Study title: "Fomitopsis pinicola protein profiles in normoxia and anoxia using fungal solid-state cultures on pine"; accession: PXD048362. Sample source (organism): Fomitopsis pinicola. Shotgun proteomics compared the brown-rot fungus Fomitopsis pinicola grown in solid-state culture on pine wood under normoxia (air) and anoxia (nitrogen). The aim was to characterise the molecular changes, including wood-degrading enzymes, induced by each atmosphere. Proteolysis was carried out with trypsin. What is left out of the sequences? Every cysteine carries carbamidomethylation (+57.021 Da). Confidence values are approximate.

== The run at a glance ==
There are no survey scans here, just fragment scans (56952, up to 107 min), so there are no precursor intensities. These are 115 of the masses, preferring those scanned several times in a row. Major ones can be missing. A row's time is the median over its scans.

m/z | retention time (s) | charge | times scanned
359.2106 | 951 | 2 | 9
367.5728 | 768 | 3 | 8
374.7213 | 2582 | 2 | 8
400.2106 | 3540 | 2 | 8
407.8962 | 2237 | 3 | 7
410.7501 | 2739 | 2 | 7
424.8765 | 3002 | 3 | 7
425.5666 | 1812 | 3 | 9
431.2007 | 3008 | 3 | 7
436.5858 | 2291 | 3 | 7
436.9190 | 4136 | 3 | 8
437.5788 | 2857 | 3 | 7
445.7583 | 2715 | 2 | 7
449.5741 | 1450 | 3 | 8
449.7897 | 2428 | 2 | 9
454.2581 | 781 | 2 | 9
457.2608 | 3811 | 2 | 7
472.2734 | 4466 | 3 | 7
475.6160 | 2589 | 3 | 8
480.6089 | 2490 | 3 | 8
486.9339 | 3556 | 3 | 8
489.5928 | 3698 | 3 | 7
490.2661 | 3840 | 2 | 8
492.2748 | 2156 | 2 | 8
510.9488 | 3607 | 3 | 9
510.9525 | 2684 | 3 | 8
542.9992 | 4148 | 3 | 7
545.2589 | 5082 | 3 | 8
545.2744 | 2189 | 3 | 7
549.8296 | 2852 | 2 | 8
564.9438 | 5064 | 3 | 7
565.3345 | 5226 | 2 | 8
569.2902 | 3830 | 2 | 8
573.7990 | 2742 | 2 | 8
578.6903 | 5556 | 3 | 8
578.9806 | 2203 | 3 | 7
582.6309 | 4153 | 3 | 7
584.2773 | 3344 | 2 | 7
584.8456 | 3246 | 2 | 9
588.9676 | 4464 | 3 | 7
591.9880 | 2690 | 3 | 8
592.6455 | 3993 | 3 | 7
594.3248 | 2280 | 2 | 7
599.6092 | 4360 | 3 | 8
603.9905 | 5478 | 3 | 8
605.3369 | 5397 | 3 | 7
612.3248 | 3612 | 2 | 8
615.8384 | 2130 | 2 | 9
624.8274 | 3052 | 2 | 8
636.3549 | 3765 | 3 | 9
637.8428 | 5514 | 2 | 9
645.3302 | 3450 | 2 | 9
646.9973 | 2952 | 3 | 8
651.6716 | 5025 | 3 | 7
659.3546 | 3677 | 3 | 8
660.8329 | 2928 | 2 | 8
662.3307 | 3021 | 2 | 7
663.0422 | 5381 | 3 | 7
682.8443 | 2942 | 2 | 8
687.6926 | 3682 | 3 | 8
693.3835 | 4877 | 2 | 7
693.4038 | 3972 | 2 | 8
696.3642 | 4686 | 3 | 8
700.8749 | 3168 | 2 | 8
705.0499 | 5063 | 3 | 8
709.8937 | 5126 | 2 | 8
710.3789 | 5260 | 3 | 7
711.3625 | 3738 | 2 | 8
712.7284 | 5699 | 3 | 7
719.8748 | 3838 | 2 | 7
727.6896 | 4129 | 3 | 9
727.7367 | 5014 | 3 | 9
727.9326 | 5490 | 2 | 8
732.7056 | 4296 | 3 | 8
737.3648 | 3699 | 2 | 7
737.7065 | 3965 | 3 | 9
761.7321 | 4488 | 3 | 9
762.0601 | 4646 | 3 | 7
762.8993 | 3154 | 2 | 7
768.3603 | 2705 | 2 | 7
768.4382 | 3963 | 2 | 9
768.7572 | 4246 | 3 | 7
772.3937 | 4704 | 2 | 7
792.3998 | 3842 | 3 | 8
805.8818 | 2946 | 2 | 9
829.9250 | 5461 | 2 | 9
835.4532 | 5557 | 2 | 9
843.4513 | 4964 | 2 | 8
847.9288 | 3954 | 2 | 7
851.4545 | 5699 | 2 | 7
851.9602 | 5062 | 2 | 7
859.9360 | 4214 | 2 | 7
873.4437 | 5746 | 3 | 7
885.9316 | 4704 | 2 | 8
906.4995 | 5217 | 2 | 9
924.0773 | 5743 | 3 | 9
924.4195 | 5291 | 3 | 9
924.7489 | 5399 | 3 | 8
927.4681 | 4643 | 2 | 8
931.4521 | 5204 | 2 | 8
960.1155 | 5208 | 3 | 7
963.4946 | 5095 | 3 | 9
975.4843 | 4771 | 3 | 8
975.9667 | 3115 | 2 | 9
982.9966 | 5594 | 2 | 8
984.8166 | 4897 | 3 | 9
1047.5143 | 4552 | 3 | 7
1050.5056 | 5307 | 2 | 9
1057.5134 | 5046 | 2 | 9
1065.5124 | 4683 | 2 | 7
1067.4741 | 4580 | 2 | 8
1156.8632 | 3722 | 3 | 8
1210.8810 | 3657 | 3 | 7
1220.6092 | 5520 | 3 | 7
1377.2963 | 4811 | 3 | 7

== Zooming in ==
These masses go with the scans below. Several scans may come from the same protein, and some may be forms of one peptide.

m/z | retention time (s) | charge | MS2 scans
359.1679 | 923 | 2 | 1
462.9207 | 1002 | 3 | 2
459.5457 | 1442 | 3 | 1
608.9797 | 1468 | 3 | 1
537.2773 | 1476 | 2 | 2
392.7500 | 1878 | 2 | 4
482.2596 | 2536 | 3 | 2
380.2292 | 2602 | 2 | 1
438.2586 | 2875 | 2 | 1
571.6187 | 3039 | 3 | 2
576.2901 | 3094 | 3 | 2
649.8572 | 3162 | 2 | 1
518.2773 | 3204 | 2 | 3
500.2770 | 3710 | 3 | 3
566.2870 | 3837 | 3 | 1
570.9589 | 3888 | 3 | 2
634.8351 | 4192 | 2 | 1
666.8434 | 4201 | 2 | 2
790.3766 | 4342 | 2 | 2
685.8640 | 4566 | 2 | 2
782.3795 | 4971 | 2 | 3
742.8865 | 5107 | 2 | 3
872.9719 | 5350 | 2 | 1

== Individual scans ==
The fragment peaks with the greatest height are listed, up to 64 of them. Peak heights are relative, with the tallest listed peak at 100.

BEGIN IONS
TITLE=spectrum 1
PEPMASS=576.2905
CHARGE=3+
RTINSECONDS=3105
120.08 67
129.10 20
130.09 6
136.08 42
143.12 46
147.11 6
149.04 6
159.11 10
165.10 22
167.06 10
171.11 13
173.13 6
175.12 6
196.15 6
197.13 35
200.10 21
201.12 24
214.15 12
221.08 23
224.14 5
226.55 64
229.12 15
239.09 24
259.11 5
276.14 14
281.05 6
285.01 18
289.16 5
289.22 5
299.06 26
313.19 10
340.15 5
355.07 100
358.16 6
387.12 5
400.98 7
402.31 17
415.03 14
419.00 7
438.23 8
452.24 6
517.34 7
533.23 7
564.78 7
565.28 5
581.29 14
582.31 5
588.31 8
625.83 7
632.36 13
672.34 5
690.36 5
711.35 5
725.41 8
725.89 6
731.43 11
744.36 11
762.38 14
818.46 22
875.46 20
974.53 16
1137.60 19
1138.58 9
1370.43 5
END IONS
Ions assigned:
Y immonium	136.08
y7	818.46
y1-H2O	129.10
y3	402.31
b6	762.38
b5-H2O	581.29
y5	632.36
a2	214.15
y6	731.43
b6-H2O	744.36
y9²⁺	564.78
y4	517.34
y1	147.11
y1-NH3	130.09
b4-H2O	452.24
y2	289.22
b3-NH3	340.15
b2-H2O	224.14
Match: QIDLEYM[+15.9949]SVDDLK[+14.0157]K
Assignment confidence: probable
Other possibilities: none found

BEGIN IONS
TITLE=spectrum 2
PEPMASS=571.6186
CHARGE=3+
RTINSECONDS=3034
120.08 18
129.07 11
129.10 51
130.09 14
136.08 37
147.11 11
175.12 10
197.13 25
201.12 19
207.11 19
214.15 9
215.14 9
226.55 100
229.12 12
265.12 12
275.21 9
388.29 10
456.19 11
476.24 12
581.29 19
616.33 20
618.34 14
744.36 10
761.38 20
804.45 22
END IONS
Against scan 1, the neutral mass is about 14.02 Da lighter. Recurring here: scan 1's y1. Moved by the same mass: scan 1's y2 to 275.21, y3 to 388.29, y5 to 618.34, y7 to 804.45.
Ions assigned:
y1-H2O	129.10
Y immonium	136.08
y7	804.45
b5-H2O	581.29
y1-NH3	130.09
y5	618.34
y8²⁺	476.24
y1	147.11
y3	388.29
b6-H2O	744.36
a2	214.15
y2	275.21
Match: QIDLEYM[+15.9949]SVDDLKK
Assignment confidence: probable
Other possibilities: none found

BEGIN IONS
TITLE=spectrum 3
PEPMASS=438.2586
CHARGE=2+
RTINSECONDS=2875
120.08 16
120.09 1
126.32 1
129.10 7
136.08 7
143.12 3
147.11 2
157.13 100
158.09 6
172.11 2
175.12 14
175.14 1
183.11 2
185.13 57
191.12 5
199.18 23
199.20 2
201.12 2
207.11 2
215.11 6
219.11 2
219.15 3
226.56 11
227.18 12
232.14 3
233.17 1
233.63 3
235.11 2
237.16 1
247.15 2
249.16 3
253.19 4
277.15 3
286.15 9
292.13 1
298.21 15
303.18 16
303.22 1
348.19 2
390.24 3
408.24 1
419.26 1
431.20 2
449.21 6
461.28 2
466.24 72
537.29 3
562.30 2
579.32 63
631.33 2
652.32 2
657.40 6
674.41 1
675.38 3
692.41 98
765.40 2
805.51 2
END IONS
Ions assigned: none
Match: no confident match
Part of the spectrum fits: AILLYAGR (2+, m/z 438.77): y1 175.12, b2 185.13, y2 232.14, b3 298.21, y3 303.18, y4 466.24, y5 579.32, y6 692.41

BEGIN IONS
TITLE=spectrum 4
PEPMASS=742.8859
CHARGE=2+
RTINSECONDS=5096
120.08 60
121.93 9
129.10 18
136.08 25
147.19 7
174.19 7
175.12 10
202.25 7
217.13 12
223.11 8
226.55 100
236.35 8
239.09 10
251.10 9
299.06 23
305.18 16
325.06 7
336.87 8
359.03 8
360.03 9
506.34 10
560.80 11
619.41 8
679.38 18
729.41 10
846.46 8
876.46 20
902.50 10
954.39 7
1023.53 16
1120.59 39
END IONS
Ions assigned:
F immonium	120.08
y9	1120.59
Y immonium	136.08
y7	876.46
y8	1023.53
y9²⁺	560.80
y1	175.12
y6	729.41
b2	251.10
a2	223.11
Match: YSIPFFQNIAQR as its M+1 isotope
Assignment confidence: probable
Other possibilities: none found

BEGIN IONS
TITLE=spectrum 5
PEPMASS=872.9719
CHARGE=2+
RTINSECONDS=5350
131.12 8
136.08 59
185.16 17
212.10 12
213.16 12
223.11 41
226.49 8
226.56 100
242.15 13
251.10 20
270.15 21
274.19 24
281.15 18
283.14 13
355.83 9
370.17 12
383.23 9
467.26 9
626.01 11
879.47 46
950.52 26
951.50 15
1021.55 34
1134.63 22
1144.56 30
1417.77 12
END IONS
Ions assigned:
y7	879.47
y9	1021.55
y8	950.52
y2	274.19
y10	1134.63
internal PNA	283.14
b2	242.15
internal SPNA	370.17
internal PNALA	467.26
Match: LQSPNALAAPFVFDVR
Assignment confidence: probable
Other possibilities: none found

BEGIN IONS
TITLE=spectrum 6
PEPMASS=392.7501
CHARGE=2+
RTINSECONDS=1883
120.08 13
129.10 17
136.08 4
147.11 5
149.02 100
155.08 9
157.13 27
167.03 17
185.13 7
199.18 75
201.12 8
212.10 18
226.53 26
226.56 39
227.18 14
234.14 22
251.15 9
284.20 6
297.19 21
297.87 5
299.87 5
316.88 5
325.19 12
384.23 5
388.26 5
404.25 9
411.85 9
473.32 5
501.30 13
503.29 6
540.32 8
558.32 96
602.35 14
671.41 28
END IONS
Ions assigned:
y6	558.32
a2	199.18
y7	671.41
y2	234.14
internal GPG	212.10
y1-H2O	129.10
b2	227.18
y5	501.30
internal LGPG	325.19
internal GP	155.08
y4	404.25
y5²⁺	251.15
internal LS	201.12
y6-H2O	540.32
b3	284.20
y1	147.11
Match: LLGPGLSK
Assignment confidence: confident
Other possibilities: none found

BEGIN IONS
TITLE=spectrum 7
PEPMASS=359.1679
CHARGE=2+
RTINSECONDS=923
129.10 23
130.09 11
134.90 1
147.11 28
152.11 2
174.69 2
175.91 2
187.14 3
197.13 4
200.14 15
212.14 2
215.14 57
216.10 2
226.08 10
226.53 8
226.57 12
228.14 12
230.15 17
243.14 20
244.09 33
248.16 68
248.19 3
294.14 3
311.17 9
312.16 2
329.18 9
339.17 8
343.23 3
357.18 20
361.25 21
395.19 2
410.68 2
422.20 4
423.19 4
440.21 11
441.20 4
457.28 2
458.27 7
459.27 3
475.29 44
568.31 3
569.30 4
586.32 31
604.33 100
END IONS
Ions assigned: none
Match: unassigned

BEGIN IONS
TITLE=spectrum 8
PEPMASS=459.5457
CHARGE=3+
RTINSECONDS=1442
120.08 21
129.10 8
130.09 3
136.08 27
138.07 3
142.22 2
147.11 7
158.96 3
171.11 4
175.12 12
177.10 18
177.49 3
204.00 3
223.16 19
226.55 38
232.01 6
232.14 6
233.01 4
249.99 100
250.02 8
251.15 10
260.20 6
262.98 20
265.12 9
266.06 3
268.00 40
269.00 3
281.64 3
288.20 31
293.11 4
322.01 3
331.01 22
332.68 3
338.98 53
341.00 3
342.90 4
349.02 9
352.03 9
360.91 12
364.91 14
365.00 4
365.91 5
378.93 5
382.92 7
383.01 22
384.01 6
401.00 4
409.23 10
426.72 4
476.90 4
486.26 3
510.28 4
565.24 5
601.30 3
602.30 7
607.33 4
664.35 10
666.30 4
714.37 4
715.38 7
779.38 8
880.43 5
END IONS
Ions assigned:
Y immonium	136.08
F immonium	120.08
a2	177.10
y1	175.12
y6	664.35
y3	409.23
y7	779.38
y8	880.43
y5	607.33
y4	510.28
y6²⁺	332.68
Match: GFYETDGPTPHR
Assignment confidence: confident
Other possibilities: none found

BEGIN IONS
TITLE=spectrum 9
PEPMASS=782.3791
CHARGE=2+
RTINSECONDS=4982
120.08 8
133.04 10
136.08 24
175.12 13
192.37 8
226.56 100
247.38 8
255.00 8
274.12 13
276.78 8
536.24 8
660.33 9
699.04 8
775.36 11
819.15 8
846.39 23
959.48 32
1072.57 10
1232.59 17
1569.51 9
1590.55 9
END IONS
Ions assigned:
y9	959.48
y8	846.39
y11	1232.59
y1	175.12
y7	775.36
C(cam) immonium	133.04
y10	1072.57
y6	660.33
Match: MSICILADAADIDR
Assignment confidence: confident
Other possibilities: none found

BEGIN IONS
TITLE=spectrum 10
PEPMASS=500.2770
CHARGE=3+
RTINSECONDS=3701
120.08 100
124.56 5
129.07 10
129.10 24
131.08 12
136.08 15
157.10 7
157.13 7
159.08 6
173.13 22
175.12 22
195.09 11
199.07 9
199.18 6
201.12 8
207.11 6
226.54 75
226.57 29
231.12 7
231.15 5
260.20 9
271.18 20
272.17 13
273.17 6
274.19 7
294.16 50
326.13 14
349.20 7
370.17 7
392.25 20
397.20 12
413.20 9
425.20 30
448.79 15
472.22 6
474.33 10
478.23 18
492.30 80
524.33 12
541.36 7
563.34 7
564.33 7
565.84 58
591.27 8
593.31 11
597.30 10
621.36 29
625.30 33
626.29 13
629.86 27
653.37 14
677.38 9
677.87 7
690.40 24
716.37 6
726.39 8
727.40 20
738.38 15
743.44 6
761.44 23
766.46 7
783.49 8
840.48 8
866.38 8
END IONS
Ions assigned:
F immonium	120.08
b5	625.30
y1-H2O	129.10
y6	690.40
y7	761.44
b4	478.23
b6	738.38
Y immonium	136.08
y4	474.33
a5	597.30
y2	260.20
y7-H2O	743.44
Match: KYDAFLASETLIK
Assignment confidence: confident
Other possibilities: none found

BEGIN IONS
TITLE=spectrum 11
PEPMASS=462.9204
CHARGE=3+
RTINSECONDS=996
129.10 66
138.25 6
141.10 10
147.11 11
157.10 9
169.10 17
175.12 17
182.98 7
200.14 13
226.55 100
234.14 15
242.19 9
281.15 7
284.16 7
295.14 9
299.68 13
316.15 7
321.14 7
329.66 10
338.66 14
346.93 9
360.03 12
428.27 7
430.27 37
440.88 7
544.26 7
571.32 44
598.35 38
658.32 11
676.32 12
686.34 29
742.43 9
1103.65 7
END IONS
Ions assigned:
y1-H2O	129.10
y6	598.35
y4	430.27
y2	234.14
b6²⁺	338.66
a2	200.14
y6²⁺	299.68
b6	676.32
y1	147.11
b6-H2O²⁺	329.66
b5²⁺	295.14
Match: NLHSHSIPAPVSK
Assignment confidence: confident
Other possibilities: none found

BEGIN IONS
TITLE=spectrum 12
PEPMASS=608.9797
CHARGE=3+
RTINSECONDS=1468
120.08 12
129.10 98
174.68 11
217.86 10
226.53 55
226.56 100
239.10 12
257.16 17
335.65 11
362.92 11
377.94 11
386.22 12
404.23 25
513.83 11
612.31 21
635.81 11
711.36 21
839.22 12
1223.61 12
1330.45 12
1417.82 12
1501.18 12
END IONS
Ions assigned:
y1-H2O	129.10
b4	404.23
y13²⁺	711.36
y11²⁺	612.31
b3	257.16
y11	1223.61
b4-H2O	386.22
b3-H2O²⁺	120.08
Match: AGKFPTPVSHAEDLNNK
Assignment confidence: possible
Other possibilities: none found

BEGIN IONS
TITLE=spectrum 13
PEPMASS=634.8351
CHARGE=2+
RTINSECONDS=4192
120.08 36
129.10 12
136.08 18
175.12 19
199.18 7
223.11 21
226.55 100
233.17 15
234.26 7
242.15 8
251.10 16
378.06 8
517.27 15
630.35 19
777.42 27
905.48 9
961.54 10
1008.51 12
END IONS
Ions assigned:
F immonium	120.08
y7	777.42
a2	223.11
y1	175.12
y6	630.35
Y immonium	136.08
b2	251.10
y5	517.27
y8	905.48
Match: SYLQFITGSPR
Assignment confidence: confident
Other possibilities: none found

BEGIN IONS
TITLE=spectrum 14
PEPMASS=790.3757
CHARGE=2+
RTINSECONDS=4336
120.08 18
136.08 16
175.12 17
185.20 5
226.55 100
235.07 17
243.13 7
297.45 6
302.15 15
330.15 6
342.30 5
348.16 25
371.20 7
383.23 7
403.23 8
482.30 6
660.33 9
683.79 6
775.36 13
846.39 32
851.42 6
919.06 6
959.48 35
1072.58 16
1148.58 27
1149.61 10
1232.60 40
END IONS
Compared with scan 9, this peptide measures about 15.99 Da heavier. Recurring here: scan 9's y1, y6, y7, y8, y9 and y11.
Ions assigned:
y11	1232.60
y9	959.48
y8	846.39
b3	348.16
y1	175.12
b2	235.07
y7	775.36
y6	660.33
y3	403.23
internal LADA	371.20
b3-H2O	330.15
Match: M[+15.9949]SICILADAADIDR
Assignment confidence: confident
Other possibilities: none found

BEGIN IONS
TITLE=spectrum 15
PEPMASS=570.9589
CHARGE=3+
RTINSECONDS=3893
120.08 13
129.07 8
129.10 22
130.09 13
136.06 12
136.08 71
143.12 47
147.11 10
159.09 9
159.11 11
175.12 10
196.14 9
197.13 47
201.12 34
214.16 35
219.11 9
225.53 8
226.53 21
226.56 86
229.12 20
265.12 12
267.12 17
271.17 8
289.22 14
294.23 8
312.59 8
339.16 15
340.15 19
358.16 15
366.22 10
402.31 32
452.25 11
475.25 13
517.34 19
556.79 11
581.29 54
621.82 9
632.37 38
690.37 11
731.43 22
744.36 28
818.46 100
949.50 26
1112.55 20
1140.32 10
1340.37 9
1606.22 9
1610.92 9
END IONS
Relative to scan 1, this peptide measures about 15.99 Da lighter. The peaks in common include that scan's y1, y2, y3, y4, y5, y6 and y7. Shifted by that mass, divided by the ion's charge: that scan's y9²⁺ to 556.79.
Ions assigned:
y7	818.46
Y immonium	136.08
b5-H2O	581.29
y5	632.37
a2	214.16
internal ID-CO	201.12
y3	402.31
b6-H2O	744.36
y8	949.50
y6	731.43
y1-H2O	129.10
y9	1112.55
internal ID	229.12
y4	517.34
b3-NH3	340.15
internal DLE	358.16
b3-H2O	339.16
y2	289.22
y1-NH3	130.09
y8²⁺	475.25
b4-H2O	452.25
y9²⁺	556.79
y6²⁺	366.22
y1	147.11
Match: QIDLEYMSVDDLK[+14.0157]K
Assignment confidence: probable
Other possibilities: none found

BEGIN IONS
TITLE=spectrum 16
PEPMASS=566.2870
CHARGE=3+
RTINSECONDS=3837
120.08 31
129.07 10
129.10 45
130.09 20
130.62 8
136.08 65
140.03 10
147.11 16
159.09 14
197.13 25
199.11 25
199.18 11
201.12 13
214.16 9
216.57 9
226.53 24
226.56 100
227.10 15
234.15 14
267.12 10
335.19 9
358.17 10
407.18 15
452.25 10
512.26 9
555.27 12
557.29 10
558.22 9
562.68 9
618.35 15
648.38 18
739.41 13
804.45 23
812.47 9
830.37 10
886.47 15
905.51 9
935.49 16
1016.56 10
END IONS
Against scan 15, the neutral mass is about 14.02 Da lighter. Recurring here: that scan's y1. Shifted by that mass: that scan's y5 to 618.35, y7 to 804.45, y8 to 935.49.
Ions assigned:
Y immonium	136.08
y1-H2O	129.10
y7	804.45
y1-NH3	130.09
y8	935.49
y1	147.11
y5	618.35
b4-H2O	452.25
a2	214.16
Match: QIDLEYMSVDDLKK
Assignment confidence: probable
Other possibilities: none found

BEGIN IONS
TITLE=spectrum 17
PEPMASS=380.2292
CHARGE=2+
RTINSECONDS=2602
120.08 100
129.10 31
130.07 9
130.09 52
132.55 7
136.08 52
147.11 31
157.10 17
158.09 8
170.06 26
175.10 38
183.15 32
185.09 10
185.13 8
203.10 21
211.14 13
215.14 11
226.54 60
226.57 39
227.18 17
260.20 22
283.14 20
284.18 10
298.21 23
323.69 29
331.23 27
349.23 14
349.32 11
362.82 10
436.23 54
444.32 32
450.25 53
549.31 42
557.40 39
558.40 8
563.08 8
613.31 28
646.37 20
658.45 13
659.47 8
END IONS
Ions assigned:
F immonium	120.08
y4	436.23
y5	549.31
a2	183.15
y6²⁺	323.69
y6	646.37
b2	211.14
y1-NH3	158.09
Match: LPIGGFR
Assignment confidence: possible
Other possibilities: none found
Probably mixed in: TTLLALK (2+, m/z 380.25): y1 147.11, b2 203.10, y2 260.20, y3 331.23, y4 444.32, y5 557.40, y6 658.45

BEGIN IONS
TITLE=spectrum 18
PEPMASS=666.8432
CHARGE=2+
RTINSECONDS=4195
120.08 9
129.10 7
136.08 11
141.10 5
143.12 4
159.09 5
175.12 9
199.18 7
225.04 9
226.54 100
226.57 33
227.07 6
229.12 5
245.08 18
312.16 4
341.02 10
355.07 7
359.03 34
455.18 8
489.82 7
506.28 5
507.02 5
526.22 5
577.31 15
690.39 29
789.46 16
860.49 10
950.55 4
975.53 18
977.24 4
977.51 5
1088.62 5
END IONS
Ions assigned:
y6	690.39
y9	975.53
b2	245.08
y7	789.46
y5	577.31
Y immonium	136.08
y8	860.49
y1	175.12
b4-H2O	455.18
b2-H2O	227.07
y10	1088.62
y4	506.28
b5-H2O	526.22
Match: EDIDAVIAYAPR
Assignment confidence: confident
Other possibilities: none found

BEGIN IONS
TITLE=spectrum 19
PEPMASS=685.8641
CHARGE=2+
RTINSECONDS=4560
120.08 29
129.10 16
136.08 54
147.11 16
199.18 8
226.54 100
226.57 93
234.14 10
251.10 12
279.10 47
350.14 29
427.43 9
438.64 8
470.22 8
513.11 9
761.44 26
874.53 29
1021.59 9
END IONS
Ions assigned:
Y immonium	136.08
b2	279.10
b3	350.14
F immonium	120.08
y8	874.53
y7	761.44
y1	147.11
y1-H2O	129.10
a2	251.10
y9	1021.59
Match: YDAFLASETLIK
Assignment confidence: probable
Other possibilities: none found

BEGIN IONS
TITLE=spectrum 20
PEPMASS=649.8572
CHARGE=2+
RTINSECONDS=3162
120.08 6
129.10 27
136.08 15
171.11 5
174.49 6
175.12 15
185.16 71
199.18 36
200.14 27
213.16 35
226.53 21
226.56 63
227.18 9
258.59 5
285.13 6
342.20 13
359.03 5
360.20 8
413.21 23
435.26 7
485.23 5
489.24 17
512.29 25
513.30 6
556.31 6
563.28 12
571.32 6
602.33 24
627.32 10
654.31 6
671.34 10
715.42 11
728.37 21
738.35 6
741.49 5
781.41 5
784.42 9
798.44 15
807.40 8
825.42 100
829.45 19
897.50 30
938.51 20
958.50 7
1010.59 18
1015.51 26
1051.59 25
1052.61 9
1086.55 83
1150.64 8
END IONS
Ions assigned:
y10	1086.55
a2	185.16
b2	213.16
y9	1015.51
y5	602.33
y7	829.45
y4	489.24
y1	175.12
y6	715.42
y3	360.20
y8	958.50
Match: VIAGENLLENAR
Assignment confidence: confident
Other possibilities: none found

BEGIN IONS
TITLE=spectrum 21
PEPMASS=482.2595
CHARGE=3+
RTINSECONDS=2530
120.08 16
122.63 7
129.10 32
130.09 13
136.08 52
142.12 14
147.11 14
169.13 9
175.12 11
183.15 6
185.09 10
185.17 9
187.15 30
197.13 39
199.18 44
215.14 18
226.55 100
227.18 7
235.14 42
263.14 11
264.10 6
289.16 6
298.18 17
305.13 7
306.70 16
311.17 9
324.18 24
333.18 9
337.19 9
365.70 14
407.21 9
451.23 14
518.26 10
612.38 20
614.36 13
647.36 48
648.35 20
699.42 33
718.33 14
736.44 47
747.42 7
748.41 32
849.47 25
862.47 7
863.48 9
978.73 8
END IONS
Ions assigned:
y1-H2O	129.10
y7	718.33
y1	147.11
y1-NH3	130.09
b6	614.36
y5	518.26
y3	333.18
y8-H2O²⁺	407.21
Match: GSVKELLAEANGEK
Assignment confidence: probable
Other possibilities: none found

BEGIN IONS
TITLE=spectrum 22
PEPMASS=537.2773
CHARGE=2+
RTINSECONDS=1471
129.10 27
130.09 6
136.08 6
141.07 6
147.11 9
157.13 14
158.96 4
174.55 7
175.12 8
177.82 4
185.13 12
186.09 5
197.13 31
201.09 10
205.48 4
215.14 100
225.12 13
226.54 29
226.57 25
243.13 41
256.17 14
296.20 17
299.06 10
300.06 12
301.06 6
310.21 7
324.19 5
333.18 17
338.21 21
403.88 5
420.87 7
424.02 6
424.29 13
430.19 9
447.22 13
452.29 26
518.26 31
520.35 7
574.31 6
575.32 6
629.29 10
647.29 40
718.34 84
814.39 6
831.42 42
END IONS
Against scan 21, this peptide measures about 371.22 Da lighter. The peaks in common include that scan's y1, y3, y5 and y7. Shifted by that mass: that scan's b6 to 243.13 (b2 here).
Ions assigned:
a2	215.14
y7	718.34
y8	831.42
b2	243.13
y6	647.29
y5	518.26
y1-H2O	129.10
b3-H2O	338.21
y3	333.18
internal LA-CO	157.13
b2-H2O	225.12
y4	447.22
internal LA	185.13
y6-H2O	629.29
internal AE	201.09
y1	147.11
y4-NH3	430.19
y8-NH3	814.39
y1-NH3	130.09
internal AN	186.09
Match: ELLAEANGEK
Assignment confidence: confident
Other possibilities: none found

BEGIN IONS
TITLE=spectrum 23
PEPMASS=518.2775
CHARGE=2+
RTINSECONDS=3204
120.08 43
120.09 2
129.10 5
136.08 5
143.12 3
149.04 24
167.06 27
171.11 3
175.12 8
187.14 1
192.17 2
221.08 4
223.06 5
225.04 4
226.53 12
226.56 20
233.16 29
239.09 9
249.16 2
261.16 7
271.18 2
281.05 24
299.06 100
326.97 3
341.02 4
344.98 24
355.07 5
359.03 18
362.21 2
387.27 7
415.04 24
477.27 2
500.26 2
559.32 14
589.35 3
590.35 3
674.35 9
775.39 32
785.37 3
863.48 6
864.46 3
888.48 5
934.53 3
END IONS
Ions assigned:
F immonium	120.08
y7	775.39
a2	233.16
y5	559.32
y6	674.35
y1	175.12
b2	261.16
y3	387.27
y8	888.48
y2-NH3	271.18
b3	362.21
Match: FLTDGDVIR
Assignment confidence: confident
Other possibilities: none found

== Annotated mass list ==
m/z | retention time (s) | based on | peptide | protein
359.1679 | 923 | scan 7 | unknown | -
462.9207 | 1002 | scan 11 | NLHSHSIPAPVSK | Dolichyl-phosphate-mannose--protein mannosyltransferase (S8DQ55)
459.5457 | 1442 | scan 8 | GFYETDGPTPHR | Fe2OG dioxygenase domain-containing protein (S8G3A3)
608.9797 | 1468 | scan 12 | AGKFPTPVSHAEDLNNK (uncertain) | Ribosomal protein (S8EC97), if the peptide is right
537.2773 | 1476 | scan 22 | ELLAEANGEK | Ribosomal protein (S8EC97)
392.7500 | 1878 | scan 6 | LLGPGLSK | Ribosomal protein (S8EC97)
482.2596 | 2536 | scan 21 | GSVKELLAEANGEK | Ribosomal protein (S8EC97)
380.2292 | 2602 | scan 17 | LPIGGFR (only a guess) | HECT-type E3 ubiquitin transferase (S8FNX7), if the peptide is right
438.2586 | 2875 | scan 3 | unknown | -
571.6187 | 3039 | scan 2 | QIDLEYM[+15.9949]SVDDLKK | Ribosomal protein (S8EC97)
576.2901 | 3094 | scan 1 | QIDLEYM[+15.9949]SVDDLK[+14.0157]K | Ribosomal protein (S8EC97)
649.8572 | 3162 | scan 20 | VIAGENLLENAR | HECT-type E3 ubiquitin transferase (S8FNX7)
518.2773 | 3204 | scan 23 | FLTDGDVIR | Dolichyl-phosphate-mannose--protein mannosyltransferase (S8DQ55)
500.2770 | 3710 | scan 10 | KYDAFLASETLIK | Ribosomal protein (S8EC97)
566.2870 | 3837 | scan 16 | QIDLEYMSVDDLKK | Ribosomal protein (S8EC97)
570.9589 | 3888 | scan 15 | QIDLEYMSVDDLK[+14.0157]K | Ribosomal protein (S8EC97)
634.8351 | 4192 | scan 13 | SYLQFITGSPR | HECT-type E3 ubiquitin transferase (S8FNX7)
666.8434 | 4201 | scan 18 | EDIDAVIAYAPR | Fe2OG dioxygenase domain-containing protein (S8G3A3)
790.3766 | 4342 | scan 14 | M[+15.9949]SICILADAADIDR | Ribosomal protein (S8EC97)
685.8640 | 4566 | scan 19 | YDAFLASETLIK | Ribosomal protein (S8EC97)
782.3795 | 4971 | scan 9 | MSICILADAADIDR | Ribosomal protein (S8EC97)
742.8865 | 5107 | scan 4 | YSIPFFQNIAQR as its M+1 isotope | Fe2OG dioxygenase domain-containing protein (S8G3A3)
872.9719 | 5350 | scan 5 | LQSPNALAAPFVFDVR | HECT-type E3 ubiquitin transferase (S8FNX7)

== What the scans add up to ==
- Scans 1, 2, 6, 9, 10, 14, 15, 16, 19, 21 and 22: 7 peptides of Ribosomal protein (FOMPIDRAFT_1023591, S8EC97, Fomitopsis schrenkii). These scans cover residues 12-25, 64-77, 80-93, 107-119 and 124-131 of its 218 residues. Scan 12 may belong here too.
- Scans 4, 8 and 18: 3 peptides of Fe2OG dioxygenase domain-containing protein (FOMPIDRAFT_1046000, S8G3A3, Fomitopsis schrenkii). These scans cover residues 49-60, 171-182 and 274-285 of its 364 residues.
- Scans 5, 13 and 20: 3 peptides of HECT-type E3 ubiquitin transferase (FOMPIDRAFT_1035633, S8FNX7, Fomitopsis schrenkii). These scans cover residues 342-353, 367-382 and 2273-2283 of its 2352 residues. Scan 17 may belong here too.
- Scans 11 and 23: 2 peptides of Dolichyl-phosphate-mannose--protein mannosyltransferase (FOMPIDRAFT_71065, S8DQ55, Fomitopsis schrenkii). These scans cover residues 471-479 and 488-500 of its 816 residues.